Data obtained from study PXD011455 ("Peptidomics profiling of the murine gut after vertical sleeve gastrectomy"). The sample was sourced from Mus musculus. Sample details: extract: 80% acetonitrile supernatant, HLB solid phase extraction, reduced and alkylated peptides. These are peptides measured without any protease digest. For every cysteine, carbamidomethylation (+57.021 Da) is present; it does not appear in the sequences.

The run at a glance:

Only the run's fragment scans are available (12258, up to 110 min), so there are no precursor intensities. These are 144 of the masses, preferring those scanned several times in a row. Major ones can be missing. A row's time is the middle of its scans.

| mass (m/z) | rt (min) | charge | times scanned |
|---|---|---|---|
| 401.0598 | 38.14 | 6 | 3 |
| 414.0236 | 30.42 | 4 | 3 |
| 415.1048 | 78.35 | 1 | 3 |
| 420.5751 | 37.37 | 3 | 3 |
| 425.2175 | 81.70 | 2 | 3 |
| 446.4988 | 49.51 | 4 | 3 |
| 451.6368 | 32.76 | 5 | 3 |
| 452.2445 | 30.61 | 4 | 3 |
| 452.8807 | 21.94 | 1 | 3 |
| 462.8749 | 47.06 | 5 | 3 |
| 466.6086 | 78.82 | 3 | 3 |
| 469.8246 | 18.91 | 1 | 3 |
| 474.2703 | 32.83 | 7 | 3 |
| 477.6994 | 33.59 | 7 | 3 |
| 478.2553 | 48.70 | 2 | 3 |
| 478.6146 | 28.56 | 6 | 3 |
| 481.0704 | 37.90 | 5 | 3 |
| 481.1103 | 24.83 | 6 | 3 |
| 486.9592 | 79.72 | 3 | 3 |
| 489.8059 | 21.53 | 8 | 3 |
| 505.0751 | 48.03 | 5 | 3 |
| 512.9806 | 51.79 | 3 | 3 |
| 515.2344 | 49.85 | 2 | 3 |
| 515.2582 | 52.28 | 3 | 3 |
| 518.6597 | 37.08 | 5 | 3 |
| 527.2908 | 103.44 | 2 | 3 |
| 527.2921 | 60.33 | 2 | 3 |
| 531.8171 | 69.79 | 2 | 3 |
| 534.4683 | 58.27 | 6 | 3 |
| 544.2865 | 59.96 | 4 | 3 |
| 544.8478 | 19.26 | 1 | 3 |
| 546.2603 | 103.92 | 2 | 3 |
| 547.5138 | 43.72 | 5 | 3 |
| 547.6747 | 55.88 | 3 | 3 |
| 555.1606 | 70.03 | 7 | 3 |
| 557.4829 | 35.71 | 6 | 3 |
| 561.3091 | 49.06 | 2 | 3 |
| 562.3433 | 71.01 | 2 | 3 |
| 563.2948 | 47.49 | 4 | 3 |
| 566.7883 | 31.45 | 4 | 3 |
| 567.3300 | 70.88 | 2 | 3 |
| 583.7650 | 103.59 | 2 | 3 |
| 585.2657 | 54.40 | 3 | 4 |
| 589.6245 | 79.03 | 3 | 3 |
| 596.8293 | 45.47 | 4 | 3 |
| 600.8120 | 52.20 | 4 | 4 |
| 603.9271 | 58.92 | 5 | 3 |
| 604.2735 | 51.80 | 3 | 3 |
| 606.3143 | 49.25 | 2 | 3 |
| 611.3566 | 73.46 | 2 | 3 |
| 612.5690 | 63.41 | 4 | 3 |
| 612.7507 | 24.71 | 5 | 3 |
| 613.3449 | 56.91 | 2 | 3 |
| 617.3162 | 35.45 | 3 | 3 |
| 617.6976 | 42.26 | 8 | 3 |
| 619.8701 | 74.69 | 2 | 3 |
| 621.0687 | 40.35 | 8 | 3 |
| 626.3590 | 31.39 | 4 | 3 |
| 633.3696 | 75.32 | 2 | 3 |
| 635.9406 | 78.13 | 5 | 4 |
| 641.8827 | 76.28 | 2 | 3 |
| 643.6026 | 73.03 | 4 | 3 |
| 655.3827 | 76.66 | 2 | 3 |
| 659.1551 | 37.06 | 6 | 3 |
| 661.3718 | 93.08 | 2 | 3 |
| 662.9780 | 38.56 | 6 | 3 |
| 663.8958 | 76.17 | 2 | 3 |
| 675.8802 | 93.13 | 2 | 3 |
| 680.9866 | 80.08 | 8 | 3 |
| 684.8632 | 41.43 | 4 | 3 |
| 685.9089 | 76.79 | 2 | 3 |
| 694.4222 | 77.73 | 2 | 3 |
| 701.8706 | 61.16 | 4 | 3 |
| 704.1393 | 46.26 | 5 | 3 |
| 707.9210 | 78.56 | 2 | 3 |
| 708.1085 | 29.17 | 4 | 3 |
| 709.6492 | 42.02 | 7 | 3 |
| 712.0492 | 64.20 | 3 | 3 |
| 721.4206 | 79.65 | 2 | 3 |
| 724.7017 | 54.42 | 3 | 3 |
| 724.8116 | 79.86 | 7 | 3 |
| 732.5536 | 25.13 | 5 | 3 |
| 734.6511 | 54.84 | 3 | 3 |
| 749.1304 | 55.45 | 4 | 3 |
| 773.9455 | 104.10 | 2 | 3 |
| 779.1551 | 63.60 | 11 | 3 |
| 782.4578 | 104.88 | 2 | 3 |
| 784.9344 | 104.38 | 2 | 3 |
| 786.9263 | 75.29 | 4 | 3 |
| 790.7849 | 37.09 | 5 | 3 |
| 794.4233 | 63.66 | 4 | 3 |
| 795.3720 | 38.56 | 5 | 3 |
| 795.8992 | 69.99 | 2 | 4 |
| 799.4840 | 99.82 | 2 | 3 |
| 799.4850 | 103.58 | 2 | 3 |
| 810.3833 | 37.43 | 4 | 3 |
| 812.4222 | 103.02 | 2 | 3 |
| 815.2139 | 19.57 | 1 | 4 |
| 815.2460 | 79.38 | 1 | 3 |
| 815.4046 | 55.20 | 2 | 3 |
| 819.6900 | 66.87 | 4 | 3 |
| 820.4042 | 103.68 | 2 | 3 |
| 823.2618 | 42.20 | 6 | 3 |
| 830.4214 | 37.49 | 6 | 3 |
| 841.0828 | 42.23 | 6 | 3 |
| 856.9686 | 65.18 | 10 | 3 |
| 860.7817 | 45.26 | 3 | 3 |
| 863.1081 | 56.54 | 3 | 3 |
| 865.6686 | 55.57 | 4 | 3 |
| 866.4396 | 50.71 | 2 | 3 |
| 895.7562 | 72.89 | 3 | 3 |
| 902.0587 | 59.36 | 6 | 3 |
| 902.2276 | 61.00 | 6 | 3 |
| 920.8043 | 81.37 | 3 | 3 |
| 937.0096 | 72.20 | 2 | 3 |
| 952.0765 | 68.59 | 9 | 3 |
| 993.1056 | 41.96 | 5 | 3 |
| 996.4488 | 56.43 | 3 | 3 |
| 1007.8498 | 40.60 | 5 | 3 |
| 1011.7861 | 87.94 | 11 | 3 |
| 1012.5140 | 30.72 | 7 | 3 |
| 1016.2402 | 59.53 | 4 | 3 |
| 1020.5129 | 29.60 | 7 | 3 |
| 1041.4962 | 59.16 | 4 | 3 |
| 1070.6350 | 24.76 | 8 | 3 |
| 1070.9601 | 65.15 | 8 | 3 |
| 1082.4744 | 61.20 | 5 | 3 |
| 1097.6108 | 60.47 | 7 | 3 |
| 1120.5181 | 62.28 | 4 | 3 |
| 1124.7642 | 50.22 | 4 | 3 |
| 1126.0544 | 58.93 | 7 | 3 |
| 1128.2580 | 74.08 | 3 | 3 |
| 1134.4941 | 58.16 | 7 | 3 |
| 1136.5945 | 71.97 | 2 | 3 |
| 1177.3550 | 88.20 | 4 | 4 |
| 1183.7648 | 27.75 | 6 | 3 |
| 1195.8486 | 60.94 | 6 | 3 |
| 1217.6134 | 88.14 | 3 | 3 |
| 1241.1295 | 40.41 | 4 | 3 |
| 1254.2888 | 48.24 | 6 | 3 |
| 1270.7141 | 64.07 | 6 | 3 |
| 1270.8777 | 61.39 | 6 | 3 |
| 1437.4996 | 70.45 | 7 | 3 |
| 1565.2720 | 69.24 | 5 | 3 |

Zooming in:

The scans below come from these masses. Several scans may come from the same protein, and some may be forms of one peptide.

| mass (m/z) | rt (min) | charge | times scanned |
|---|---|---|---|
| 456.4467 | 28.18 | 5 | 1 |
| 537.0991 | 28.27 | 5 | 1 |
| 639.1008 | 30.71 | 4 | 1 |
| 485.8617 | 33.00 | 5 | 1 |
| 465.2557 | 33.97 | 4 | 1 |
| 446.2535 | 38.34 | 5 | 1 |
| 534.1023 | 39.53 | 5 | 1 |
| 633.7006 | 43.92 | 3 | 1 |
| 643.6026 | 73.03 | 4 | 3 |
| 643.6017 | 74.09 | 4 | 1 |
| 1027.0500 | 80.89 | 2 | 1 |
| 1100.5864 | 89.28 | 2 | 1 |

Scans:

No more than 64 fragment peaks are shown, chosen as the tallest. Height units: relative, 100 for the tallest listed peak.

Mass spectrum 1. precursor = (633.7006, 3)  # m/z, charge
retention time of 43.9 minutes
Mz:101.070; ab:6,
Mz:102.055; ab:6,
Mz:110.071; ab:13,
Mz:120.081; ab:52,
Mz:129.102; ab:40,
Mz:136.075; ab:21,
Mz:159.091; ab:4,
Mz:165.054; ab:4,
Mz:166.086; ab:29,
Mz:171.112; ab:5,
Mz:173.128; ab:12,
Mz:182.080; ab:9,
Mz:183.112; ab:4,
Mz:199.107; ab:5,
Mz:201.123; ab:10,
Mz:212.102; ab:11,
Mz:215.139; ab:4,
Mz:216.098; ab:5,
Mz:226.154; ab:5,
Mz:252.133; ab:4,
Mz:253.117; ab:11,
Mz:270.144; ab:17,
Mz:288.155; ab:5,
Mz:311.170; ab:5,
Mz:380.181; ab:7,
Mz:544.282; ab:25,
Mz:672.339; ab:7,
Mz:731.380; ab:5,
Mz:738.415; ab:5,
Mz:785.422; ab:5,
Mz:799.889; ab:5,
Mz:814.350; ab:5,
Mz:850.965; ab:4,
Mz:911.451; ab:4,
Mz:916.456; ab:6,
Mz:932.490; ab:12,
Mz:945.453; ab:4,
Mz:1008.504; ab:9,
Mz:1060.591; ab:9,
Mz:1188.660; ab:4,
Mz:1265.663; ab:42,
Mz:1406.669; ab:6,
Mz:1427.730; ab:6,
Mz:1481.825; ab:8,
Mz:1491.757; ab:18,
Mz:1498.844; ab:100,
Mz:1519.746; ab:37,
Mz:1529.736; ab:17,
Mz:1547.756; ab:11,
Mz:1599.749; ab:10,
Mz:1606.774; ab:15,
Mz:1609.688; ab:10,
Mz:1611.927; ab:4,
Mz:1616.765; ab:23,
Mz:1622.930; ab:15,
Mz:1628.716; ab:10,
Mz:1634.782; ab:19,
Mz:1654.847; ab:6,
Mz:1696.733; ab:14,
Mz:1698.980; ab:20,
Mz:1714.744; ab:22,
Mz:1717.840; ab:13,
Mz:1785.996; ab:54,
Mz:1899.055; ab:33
Assignment: ISSLPNVKKFLQPGSQR
Certainty: 99%
From: Glutathione S-transferase A1 (Gsta1, P13745)
Fragment annotation: 1498.844 [y13], 1785.996 [y16], 120.081 [immonium F], 544.282 [y5], 270.144 [b3-18], 932.490 [y8], 173.128 [a2], 201.123 [b2], 1060.591 [y9], 1481.825 [y13-17], 672.339 [y6], 101.070 [immonium Q], 311.170 [PNV internal], 785.422 [y7], 288.155 [b3], 183.112 [b2-18], 1611.927 [y14]

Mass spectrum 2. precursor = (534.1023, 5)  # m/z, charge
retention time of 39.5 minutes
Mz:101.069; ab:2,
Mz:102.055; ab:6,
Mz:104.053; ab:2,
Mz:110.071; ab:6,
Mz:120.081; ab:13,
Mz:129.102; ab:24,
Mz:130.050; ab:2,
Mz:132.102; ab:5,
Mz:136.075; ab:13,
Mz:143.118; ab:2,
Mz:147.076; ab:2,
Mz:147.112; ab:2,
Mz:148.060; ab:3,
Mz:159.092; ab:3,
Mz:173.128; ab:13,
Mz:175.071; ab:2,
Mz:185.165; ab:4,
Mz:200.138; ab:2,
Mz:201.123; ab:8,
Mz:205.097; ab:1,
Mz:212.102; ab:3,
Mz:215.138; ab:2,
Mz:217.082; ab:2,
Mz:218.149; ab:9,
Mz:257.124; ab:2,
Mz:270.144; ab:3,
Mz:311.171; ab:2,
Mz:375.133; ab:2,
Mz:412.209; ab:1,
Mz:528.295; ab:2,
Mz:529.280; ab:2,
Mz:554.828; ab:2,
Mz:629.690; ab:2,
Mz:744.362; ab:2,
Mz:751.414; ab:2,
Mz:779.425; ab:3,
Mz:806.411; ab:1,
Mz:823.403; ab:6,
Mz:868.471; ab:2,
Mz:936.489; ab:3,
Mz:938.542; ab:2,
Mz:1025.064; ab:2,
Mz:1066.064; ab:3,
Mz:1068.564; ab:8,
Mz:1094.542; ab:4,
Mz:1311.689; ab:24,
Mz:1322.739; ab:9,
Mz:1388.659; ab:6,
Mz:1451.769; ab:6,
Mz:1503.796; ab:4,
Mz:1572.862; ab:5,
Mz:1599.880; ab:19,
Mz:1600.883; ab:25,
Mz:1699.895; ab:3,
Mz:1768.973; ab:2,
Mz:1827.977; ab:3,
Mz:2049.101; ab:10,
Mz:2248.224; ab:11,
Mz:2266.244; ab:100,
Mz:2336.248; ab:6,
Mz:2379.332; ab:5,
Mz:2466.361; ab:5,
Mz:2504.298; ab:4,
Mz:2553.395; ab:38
Compared with scan 1, the neutral mass is about 767.40 Da heavier. The peaks in common include scan 1's b2. Moved by the same mass: that scan's y5 to 1311.689 (y12 here), y8 to 1699.895 (y15 here), y9 to 1827.977 (y16 here), y13 to 2266.244 (y20 here), y14 to 2379.332 (y21 here).
Assignment: ISSLPNVKKFLQPGSQRKPPMDAK
Certainty: 90%
From: Glutathione S-transferase A1 (Gsta1, P13745)
Fragment annotation: 2266.244 [y20], 2553.395 [y23], 129.102 [y1-18], 1311.689 [y12], 173.128 [a2], 120.081 [immonium F], 2248.224 [y20-18], 218.149 [y2], 201.123 [b2], 2466.361 [y22], 2379.332 [y21], 1699.895 [y15], 270.144 [b3-18], 212.102 [PN internal], 1827.977 [y16], 147.076 [SS-28 internal], 175.071 [SS internal], 311.171 [PNV internal], 147.112 [y1], 104.053 [immonium M], 200.138 [y2-18]

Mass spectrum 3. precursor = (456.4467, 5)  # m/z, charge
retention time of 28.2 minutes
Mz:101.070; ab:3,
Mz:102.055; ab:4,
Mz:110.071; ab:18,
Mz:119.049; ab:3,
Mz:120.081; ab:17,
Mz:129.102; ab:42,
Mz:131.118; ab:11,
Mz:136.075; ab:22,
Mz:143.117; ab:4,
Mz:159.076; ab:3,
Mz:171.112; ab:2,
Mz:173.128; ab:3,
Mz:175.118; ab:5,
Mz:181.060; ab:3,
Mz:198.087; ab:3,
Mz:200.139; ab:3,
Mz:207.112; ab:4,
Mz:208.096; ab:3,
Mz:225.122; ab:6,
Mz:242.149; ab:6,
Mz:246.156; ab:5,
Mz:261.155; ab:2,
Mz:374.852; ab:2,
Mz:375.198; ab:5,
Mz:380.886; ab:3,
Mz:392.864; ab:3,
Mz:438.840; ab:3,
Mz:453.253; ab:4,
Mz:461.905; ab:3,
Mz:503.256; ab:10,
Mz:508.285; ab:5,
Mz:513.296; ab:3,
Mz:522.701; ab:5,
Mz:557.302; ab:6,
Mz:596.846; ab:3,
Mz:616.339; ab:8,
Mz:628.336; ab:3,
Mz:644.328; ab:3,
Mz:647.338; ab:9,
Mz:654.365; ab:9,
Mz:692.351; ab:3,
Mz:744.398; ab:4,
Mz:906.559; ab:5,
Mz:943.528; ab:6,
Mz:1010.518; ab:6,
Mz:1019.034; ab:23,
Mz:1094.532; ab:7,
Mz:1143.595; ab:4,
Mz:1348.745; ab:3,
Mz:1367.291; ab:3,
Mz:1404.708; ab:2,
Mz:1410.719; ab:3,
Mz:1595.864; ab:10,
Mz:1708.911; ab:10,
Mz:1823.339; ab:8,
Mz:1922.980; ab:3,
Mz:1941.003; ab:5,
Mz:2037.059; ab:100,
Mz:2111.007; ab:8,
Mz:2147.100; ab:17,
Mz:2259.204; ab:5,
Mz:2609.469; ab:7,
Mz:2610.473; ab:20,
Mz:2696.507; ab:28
Assignment: LQPGSQRKPPMDAKQIQEAR
Certainty: 99%
From: Glutathione S-transferase A1 (Gsta1, P13745)
Fragment annotation: 2037.059 [y18], 1019.034 [y18^2+], 2147.100 [y19-18], 503.256 [y4], 654.365 [PGSQRK internal], 647.338 [y17^3+], 616.339 [y5], 1010.518 [y18-17^2+], 225.122 [b2-17], 242.149 [b2], 943.528 [y8], 375.198 [y3], 175.118 [y1], 246.156 [y2], 102.055 [immonium E], 744.398 [y6], 461.905 [y12^3+], 1922.980 [y17-17], 101.070 [immonium Q], 628.336 [y16^3+], 200.139 [AK internal], 692.351 [y12^2+]

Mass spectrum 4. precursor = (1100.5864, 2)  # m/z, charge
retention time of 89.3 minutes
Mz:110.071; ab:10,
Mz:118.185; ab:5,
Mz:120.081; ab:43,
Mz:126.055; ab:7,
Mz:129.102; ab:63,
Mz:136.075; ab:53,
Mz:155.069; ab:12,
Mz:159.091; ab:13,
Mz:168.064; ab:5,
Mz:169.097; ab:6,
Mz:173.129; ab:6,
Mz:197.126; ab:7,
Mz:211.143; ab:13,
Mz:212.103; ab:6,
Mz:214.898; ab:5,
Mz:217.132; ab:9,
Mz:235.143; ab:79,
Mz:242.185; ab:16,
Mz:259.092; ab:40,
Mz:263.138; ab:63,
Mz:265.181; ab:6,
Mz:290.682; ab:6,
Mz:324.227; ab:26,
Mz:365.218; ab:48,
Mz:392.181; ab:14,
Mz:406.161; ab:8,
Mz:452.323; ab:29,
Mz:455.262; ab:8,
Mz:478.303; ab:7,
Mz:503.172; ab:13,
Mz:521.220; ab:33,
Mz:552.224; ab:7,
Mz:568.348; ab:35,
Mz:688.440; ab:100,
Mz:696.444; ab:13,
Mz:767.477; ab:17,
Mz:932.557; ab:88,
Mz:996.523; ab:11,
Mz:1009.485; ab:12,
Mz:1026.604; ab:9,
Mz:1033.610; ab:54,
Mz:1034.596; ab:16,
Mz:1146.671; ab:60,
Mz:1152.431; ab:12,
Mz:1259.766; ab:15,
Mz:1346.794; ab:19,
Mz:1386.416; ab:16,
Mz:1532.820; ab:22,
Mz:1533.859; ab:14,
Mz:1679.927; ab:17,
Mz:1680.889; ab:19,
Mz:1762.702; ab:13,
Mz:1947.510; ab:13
Assignment: YVEEFDASLLTPFPLLKAF
Certainty: 99%
From: Glutathione S-transferase A1 (Gsta1, P13745)
Fragment annotation: 688.440 [y6], 932.557 [y8], 235.143 [a2], 263.138 [b2], 1146.671 [y10], 1033.610 [y9], 136.075 [immonium Y], 365.218 [y3], 120.081 [immonium F], 259.092 [EE internal], 568.348 [PFPLL internal], 521.220 [b4], 452.323 [PLLK internal], 324.227 [PLL internal], 1346.794 [y12], 1679.927 [y15], 242.185 [LK internal], 1259.766 [y11], 392.181 [b3], 696.444 [PFPLLK internal], 211.143 [PL internal], 406.161 [EEF internal], 455.262 [PFPL internal], 478.303 [y4]

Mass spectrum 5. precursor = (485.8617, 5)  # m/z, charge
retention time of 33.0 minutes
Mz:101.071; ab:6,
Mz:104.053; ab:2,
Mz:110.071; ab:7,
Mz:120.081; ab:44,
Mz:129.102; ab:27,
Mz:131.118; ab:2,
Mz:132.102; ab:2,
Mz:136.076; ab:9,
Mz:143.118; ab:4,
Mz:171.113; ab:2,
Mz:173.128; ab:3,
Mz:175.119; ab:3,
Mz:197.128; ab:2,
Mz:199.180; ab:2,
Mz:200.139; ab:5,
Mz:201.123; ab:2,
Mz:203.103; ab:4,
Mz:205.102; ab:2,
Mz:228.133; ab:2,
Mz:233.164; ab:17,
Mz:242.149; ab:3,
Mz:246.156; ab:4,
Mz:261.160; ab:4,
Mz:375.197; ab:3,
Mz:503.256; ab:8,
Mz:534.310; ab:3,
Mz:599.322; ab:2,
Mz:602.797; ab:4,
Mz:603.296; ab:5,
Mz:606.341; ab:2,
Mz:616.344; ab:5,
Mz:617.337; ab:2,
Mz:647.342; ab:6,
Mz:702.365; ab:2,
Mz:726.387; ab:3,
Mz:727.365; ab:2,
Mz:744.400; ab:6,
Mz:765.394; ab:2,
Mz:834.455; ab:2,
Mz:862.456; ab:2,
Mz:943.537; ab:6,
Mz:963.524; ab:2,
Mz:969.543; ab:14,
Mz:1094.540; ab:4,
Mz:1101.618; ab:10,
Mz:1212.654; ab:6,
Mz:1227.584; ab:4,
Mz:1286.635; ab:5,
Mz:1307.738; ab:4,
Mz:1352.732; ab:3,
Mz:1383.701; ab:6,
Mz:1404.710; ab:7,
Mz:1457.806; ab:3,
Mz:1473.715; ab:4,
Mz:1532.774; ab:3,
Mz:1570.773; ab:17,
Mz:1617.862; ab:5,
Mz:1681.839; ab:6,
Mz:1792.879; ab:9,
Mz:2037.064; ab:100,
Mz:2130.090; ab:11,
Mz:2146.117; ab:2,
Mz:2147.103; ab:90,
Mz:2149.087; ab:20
Relative to scan 3, the neutral mass is about 147.07 Da heavier. Recurring here: that scan's y2, y3, y4, y5, y6, y8, y17^3+ and y18.
Assignment: FLQPGSQRKPPMDAKQIQEAR
Certainty: 99%
From: Glutathione S-transferase A1 (Gsta1, P13745)
Fragment annotation: 2037.064 [y18], 2147.103 [y19-18], 120.081 [immonium F], 233.164 [a2], 503.256 [y4], 647.342 [y17^3+], 101.071 [immonium Q], 744.400 [y6], 1383.701 [y12], 943.537 [y8], 616.344 [y5], 200.139 [AK internal], 1286.635 [y11], 246.156 [y2], 261.160 [b2], 175.119 [y1], 242.149 [LQ internal], 726.387 [y6-18], 375.197 [y3], 599.322 [y15^3+], 834.455 [y14^2+], 104.053 [immonium M], 727.365 [y6-17]

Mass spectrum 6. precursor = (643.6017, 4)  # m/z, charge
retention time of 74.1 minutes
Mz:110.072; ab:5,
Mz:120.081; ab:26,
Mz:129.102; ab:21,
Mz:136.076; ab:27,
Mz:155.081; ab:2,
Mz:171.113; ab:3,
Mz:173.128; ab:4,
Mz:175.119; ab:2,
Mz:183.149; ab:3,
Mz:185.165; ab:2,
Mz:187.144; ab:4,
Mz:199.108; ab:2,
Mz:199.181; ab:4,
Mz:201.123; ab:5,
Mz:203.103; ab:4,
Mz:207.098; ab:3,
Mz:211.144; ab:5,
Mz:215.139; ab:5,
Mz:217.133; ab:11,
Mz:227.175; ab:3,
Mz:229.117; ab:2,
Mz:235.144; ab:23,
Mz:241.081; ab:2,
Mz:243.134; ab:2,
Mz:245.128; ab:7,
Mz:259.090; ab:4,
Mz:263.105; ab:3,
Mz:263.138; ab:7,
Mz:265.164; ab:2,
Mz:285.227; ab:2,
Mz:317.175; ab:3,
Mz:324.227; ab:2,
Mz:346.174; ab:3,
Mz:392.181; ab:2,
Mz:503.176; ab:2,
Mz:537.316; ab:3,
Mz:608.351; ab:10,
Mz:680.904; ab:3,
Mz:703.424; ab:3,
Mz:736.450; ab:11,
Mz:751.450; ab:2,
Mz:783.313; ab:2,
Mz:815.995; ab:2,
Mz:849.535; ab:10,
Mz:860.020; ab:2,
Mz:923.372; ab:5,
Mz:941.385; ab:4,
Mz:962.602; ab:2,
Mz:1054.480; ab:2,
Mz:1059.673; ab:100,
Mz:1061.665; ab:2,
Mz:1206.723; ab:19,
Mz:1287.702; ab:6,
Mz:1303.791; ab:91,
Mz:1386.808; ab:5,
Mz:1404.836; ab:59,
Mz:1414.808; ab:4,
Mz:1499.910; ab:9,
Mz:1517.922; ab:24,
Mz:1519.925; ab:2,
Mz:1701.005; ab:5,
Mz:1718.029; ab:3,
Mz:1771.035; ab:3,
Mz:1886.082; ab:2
Against scan 4, the neutral mass is about 371.22 Da heavier. Recurring here: that scan's b2 and b3. Moved by the same mass: that scan's y3 to 736.450 (y6 here), y4 to 849.535 (y7 here), y6 to 1059.673 (y9 here), y8 to 1303.791 (y11 here), y9 to 1404.836 (y12 here).
Assignment: YVEEFDASLLTPFPLLKAFKSR
Certainty: 99%
From: Glutathione S-transferase A1 (Gsta1, P13745)
Fragment annotation: 1059.673 [y9], 1303.791 [y11], 1404.836 [y12], 136.076 [immonium Y], 120.081 [immonium F], 1517.922 [y13], 235.144 [a2], 1206.723 [y10], 736.450 [y6], 608.351 [y5], 849.535 [y7], 1499.910 [y13-18], 263.138 [b2], 245.128 [b2-18], 923.372 [b8-18], 215.139 [LT internal], 1386.808 [y12-18], 1701.005 [y15-17], 211.144 [PL internal], 201.123 [SL internal], 941.385 [b8], 199.181 [LL-28 internal], 173.128 [SL-28 internal], 259.090 [EE internal], 187.144 [LT-28 internal], 1718.029 [y15], 537.316 [y4], 183.149 [PL-28 internal], 227.175 [LL internal], 263.105 [FD internal], 171.113 [TP-28 internal], 1771.035 [y16-18], 346.174 [TPF internal], 324.227 [PLL internal], 1886.082 [y17-18], 199.108 [TP internal], 962.602 [y8], 175.119 [y1], 783.313 [b6], 241.081 [EE-18 internal], 815.995 [y14^2+], 1054.480 [b9], 392.181 [b3], 229.117 [VE internal]

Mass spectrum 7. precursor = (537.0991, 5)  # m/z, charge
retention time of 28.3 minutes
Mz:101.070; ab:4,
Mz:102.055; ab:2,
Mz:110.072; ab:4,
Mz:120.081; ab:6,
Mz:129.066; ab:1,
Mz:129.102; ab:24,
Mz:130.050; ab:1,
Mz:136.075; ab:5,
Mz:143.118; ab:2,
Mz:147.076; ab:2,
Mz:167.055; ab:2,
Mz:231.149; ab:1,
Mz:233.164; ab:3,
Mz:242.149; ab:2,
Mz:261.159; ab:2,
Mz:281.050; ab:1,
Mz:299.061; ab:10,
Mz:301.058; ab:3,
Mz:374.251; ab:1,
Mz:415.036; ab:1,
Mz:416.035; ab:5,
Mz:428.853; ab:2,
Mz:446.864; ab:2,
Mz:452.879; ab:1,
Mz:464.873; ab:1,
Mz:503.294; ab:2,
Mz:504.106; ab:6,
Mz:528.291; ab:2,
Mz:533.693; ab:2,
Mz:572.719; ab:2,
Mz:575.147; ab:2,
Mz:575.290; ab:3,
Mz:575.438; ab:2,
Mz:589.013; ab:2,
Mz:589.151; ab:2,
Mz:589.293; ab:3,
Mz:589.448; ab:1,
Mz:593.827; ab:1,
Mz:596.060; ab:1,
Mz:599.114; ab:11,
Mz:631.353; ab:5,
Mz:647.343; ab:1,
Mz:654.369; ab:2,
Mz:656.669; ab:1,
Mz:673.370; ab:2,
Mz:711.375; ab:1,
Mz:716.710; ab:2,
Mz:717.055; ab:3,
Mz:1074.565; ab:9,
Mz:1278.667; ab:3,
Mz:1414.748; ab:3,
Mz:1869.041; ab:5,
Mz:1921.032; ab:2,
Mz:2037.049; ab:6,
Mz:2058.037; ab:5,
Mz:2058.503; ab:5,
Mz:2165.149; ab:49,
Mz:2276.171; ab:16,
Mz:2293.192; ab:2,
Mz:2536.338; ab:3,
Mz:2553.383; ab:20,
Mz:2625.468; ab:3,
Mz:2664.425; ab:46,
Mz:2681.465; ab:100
Assignment: KFLQPGSQRKPPMDAKQIQEARK
Certainty: 90%
From: Glutathione S-transferase A1 (Gsta1, P13745)
Fragment annotation: 2681.465 [precursor], 2165.149 [y19], 129.102 [y1-18], 2553.383 [y22], 2276.171 [y20-17], 1074.565 [y19-17^2+], 120.081 [immonium F], 631.353 [y5], 101.070 [immonium Q], 2536.338 [y22-17], 1414.748 [y12], 503.294 [y4], 102.055 [immonium E], 533.693 [precursor-17^5+], 1921.032 [b17-17], 2293.192 [y20], 654.369 [b6-17], 593.827 [y10^2+], 374.251 [y3]

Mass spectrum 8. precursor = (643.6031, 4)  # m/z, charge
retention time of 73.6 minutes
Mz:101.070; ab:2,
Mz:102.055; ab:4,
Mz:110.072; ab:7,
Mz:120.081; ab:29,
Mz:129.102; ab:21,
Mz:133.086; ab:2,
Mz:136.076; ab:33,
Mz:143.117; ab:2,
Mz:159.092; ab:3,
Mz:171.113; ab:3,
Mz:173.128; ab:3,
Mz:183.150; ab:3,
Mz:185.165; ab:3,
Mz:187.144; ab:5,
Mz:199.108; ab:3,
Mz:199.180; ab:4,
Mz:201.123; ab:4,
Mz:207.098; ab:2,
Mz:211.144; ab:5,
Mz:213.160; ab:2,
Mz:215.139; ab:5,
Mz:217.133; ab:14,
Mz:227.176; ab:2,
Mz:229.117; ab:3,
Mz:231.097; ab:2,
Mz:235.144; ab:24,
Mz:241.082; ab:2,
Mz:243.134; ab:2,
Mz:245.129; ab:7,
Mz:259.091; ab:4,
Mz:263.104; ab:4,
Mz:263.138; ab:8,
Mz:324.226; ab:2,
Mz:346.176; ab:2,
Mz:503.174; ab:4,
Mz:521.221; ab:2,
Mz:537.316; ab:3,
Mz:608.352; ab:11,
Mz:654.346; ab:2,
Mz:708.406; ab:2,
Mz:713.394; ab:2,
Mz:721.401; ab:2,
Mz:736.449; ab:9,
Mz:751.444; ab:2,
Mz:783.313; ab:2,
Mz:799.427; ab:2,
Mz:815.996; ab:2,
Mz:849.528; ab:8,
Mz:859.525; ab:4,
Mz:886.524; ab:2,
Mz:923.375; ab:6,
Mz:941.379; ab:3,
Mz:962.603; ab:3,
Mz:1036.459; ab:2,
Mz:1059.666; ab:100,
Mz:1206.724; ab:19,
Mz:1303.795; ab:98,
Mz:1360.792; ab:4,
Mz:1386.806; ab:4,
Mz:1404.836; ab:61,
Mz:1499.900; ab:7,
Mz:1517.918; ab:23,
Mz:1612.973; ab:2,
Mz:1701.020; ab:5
Same precursor as scan 6. Recurring here: scan 6's y7, y8, y9, y10, y11, y12, y13 and y14^2+.
Assignment: YVEEFDASLLTPFPLLKAFKSR
Certainty: 99%
From: Glutathione S-transferase A1 (Gsta1, P13745)
Fragment annotation: 1059.666 [y9], 1303.795 [y11], 1404.836 [y12], 136.076 [immonium Y], 120.081 [immonium F], 235.144 [a2], 1517.918 [y13], 1206.724 [y10], 608.352 [y5], 736.449 [y6], 263.138 [b2], 849.528 [y7], 1499.900 [y13-18], 245.129 [b2-18], 923.375 [b8-18], 1701.020 [y15-17], 215.139 [LT internal], 211.144 [PL internal], 187.144 [LT-28 internal], 201.123 [SL internal], 259.091 [EE internal], 199.180 [LL-28 internal], 102.055 [immonium E], 263.104 [FD internal], 1386.806 [y12-18], 859.525 [y15^2+], 962.603 [y8], 183.150 [PL-28 internal], 941.379 [b8], 537.316 [y4], 171.113 [TP-28 internal], 173.128 [SL-28 internal], 229.117 [VE internal], 199.108 [TP internal], 324.226 [PLL internal], 346.176 [TPF internal], 783.313 [b6], 815.996 [y14^2+], 521.221 [b4], 1612.973 [y14-18], 241.082 [EE-18 internal], 886.524 [y16-17^2+], 227.176 [LL internal], 1036.459 [b9-18], 231.097 [EE-28 internal]

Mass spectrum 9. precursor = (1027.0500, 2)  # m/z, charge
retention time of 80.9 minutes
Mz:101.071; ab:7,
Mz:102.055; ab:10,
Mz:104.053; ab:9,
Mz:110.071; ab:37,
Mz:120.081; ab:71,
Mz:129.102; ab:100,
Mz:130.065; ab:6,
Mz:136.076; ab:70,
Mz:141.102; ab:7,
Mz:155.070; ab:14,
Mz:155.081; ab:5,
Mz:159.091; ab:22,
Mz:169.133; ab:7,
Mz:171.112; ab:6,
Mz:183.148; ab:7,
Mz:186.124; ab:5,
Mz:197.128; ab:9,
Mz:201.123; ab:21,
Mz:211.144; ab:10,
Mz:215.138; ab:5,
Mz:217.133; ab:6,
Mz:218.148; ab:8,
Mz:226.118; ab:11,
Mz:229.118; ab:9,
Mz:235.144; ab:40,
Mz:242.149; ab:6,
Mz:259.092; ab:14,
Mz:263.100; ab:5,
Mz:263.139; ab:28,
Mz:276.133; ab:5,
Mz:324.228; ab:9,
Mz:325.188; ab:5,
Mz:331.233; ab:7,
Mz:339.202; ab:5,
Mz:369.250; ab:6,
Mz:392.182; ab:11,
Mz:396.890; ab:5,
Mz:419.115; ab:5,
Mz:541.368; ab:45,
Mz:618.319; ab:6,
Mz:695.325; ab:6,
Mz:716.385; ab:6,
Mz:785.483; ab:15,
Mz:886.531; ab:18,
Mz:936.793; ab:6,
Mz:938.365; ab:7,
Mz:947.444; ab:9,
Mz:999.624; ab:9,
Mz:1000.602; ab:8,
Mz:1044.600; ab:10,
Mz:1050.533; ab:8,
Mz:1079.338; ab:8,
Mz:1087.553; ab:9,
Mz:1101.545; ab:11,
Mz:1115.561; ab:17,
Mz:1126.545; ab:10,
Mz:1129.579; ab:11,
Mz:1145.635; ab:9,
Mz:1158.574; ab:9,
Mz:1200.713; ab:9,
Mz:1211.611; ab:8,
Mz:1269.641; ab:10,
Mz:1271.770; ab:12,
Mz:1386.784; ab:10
Relative to scan 4, this peptide measures about 147.07 Da lighter. Shared peaks include that scan's b2 and b3. Shifted by that mass: scan 4's y3 to 218.148 (y2 here), y4 to 331.233 (y3 here), y6 to 541.368 (y5 here), y8 to 785.483 (y7 here), y9 to 886.531 (y8 here).
Assignment: YVEEFDASLLTPFPLLKA
Certainty: 90%
From: Glutathione S-transferase A1 (Gsta1, P13745)
Fragment annotation: 120.081 [immonium F], 136.076 [immonium Y], 541.368 [y5], 235.144 [a2], 263.139 [b2], 201.123 [y2-17], 886.531 [y8], 785.483 [y7], 392.182 [b3], 102.055 [immonium E], 999.624 [y9], 324.228 [PLL internal], 218.148 [y2], 331.233 [y3]

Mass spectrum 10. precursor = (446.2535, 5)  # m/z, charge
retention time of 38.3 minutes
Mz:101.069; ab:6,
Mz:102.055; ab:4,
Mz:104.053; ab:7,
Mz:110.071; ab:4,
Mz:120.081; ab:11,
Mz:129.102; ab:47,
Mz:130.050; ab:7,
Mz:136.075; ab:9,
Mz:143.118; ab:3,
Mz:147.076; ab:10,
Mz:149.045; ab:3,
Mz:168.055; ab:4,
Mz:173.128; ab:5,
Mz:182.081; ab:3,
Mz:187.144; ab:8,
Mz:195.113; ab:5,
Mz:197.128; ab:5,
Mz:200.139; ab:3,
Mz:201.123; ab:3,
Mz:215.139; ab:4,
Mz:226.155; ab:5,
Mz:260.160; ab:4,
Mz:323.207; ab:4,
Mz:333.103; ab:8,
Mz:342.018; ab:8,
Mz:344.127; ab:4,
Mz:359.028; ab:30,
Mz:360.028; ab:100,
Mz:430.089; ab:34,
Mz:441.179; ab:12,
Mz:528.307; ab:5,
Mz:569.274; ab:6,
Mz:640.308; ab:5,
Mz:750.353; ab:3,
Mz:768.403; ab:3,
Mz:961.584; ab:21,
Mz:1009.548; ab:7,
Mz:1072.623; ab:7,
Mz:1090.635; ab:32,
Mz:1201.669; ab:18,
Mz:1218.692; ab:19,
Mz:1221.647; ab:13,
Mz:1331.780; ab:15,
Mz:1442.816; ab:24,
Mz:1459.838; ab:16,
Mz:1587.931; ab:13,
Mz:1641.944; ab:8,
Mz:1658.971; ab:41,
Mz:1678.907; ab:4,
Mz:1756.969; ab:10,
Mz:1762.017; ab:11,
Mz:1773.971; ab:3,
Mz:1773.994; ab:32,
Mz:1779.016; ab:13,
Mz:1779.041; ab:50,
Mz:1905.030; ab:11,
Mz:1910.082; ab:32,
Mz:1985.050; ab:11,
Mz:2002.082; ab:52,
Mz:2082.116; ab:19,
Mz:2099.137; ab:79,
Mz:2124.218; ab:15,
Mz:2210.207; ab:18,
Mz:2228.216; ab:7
Assignment: KPPMDAKQIQEARKAFKIQ
Certainty: 99%
From: Glutathione S-transferase A1 (Gsta1, P13745)
Fragment annotation: 2099.137 [y18], 2002.082 [y17], 1658.971 [y14], 1090.635 [y9], 1773.994 [y15], 1442.816 [y12-17], 961.584 [y8], 2082.116 [y18-17], 1218.692 [y10], 1201.669 [y10-17], 1459.838 [y12], 1331.780 [y11], 1587.931 [y13], 441.179 [PPMD internal], 1985.050 [y17-17], 1905.030 [y16], 120.081 [immonium F], 1756.969 [y15-17], 147.076 [y1], 1641.944 [y14-17], 1072.623 [y9-18], 104.053 [immonium M], 130.050 [y1-17], 1009.548 [b9], 569.274 [b5], 226.155 [b2], 640.308 [b6], 195.113 [PP internal], 323.207 [b3], 260.160 [y2], 344.127 [PMD internal], 102.055 [immonium E], 768.403 [b7], 200.139 [AK internal]

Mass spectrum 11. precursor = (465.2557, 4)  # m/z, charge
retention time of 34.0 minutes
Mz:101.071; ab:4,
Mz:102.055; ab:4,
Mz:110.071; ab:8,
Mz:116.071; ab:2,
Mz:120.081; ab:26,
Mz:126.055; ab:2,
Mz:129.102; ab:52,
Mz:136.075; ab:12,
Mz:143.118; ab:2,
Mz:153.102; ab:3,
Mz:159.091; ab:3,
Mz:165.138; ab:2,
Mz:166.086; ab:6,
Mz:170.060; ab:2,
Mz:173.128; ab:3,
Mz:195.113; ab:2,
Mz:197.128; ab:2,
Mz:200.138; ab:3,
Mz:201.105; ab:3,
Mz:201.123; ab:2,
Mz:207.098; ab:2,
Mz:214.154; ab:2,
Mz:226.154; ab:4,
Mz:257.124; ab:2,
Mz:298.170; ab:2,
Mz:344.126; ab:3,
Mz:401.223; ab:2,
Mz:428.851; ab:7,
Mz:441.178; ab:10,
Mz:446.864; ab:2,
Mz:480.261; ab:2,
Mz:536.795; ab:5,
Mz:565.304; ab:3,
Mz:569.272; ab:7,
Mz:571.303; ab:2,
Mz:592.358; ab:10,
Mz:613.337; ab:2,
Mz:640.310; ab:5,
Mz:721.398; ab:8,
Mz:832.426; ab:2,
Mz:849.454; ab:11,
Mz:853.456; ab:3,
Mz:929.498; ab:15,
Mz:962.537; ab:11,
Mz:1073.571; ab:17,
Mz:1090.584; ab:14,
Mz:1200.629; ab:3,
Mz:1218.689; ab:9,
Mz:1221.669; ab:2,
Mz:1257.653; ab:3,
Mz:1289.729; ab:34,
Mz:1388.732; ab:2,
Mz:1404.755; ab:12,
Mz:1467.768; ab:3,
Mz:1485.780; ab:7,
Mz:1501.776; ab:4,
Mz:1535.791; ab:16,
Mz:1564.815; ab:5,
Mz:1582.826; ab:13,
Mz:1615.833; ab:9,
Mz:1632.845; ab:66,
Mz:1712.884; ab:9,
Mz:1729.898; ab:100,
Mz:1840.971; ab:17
Relative to scan 10, the neutral mass is about 369.24 Da lighter. The peaks in common include scan 10's b2, b5 and b6. Moved by the same mass: that scan's y8 to 592.358 (y5 here), y9 to 721.398 (y6 here), y10 to 849.454 (y7 here), y11 to 962.537 (y8 here), y13 to 1218.689 (y10 here).
Assignment: KPPMDAKQIQEARKAF
Certainty: 99%
From: Glutathione S-transferase A1 (Gsta1, P13745)
Fragment annotation: 1729.898 [y15], 1632.845 [y14], 1289.729 [y11], 120.081 [immonium F], 1073.571 [y9-17], 1535.791 [y13], 929.498 [precursor^2+], 1404.755 [y12], 849.454 [y7], 962.537 [y8], 592.358 [y5], 441.178 [PPMD internal], 1615.833 [y14-17], 1712.884 [y15-17], 1218.689 [y10], 721.398 [y6], 569.272 [b5], 166.086 [y1], 536.795 [y9-18^2+], 640.310 [b6], 102.055 [immonium E], 101.071 [immonium Q], 226.154 [b2], 344.126 [PMD internal], 200.138 [AK internal], 153.102 [b3-18^2+], 195.113 [PP internal], 832.426 [y7-17]

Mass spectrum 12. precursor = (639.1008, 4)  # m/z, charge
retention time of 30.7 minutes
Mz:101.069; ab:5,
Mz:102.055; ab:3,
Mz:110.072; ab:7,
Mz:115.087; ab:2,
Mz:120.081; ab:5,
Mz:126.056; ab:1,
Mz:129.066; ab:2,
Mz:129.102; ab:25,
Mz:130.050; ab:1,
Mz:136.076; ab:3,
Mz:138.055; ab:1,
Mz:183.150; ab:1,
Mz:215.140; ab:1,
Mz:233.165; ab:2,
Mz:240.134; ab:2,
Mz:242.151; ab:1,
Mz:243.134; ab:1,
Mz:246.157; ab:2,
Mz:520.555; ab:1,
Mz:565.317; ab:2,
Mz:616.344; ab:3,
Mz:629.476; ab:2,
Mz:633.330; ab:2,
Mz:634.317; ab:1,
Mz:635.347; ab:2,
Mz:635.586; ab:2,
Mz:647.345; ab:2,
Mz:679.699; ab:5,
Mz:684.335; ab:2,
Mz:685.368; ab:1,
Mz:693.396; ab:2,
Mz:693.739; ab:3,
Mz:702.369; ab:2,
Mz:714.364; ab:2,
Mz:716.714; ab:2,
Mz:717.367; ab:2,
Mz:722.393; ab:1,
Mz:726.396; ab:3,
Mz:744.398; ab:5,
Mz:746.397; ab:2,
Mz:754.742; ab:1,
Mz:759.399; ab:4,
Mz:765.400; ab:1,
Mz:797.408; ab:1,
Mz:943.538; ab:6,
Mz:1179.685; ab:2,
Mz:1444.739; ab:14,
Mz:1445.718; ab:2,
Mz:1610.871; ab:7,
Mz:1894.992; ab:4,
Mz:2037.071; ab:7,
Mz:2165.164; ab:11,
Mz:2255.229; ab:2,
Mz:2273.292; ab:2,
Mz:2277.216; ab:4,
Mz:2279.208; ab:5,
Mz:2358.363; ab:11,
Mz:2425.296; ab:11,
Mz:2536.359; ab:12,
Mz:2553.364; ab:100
Compared with scan 5, the neutral mass is about 128.10 Da heavier. Shared peaks include that scan's y2, y5, y6, y8, y17^3+ and y18.
Assignment: KFLQPGSQRKPPMDAKQIQEAR
Certainty: 90%
From: Glutathione S-transferase A1 (Gsta1, P13745)
Fragment annotation: 2165.164 [y19], 2425.296 [y21], 2037.071 [y18], 1610.871 [b14], 943.538 [y8], 744.398 [y6], 120.081 [immonium F], 679.699 [y18^3+], 616.344 [y5], 102.055 [immonium E], 726.396 [y6-18], 246.157 [y2], 647.345 [y17^3+], 722.393 [y19^3+], 797.408 [b14-17^2+]

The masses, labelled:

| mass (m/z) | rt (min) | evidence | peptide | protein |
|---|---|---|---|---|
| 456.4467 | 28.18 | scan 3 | LQPGSQRKPPMDAKQIQEAR | Gsta1 |
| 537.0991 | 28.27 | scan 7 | KFLQPGSQRKPPMDAKQIQEARK | Gsta1 |
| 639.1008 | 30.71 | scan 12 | KFLQPGSQRKPPMDAKQIQEAR | Gsta1 |
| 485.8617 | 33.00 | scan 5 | FLQPGSQRKPPMDAKQIQEAR | Gsta1 |
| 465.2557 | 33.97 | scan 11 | KPPMDAKQIQEARKAF | Gsta1 |
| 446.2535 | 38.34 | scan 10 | KPPMDAKQIQEARKAFKIQ | Gsta1 |
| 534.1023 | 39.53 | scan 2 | ISSLPNVKKFLQPGSQRKPPMDAK | Gsta1 |
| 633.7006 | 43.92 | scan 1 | ISSLPNVKKFLQPGSQR | Gsta1 |
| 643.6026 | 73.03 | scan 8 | YVEEFDASLLTPFPLLKAFKSR | Gsta1 |
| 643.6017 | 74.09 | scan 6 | YVEEFDASLLTPFPLLKAFKSR | Gsta1 |
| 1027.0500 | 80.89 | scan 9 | YVEEFDASLLTPFPLLKA | Gsta1 |
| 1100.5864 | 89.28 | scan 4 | YVEEFDASLLTPFPLLKAF | Gsta1 |

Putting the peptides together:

- Scans 1, 2, 3, 4, 5, 6, 7, 8, 9, 10, 11 and 12: 11 peptides of Glutathione S-transferase A1 (Gsta1, P13745). These scans cover residues 166-223 of its 223 residues.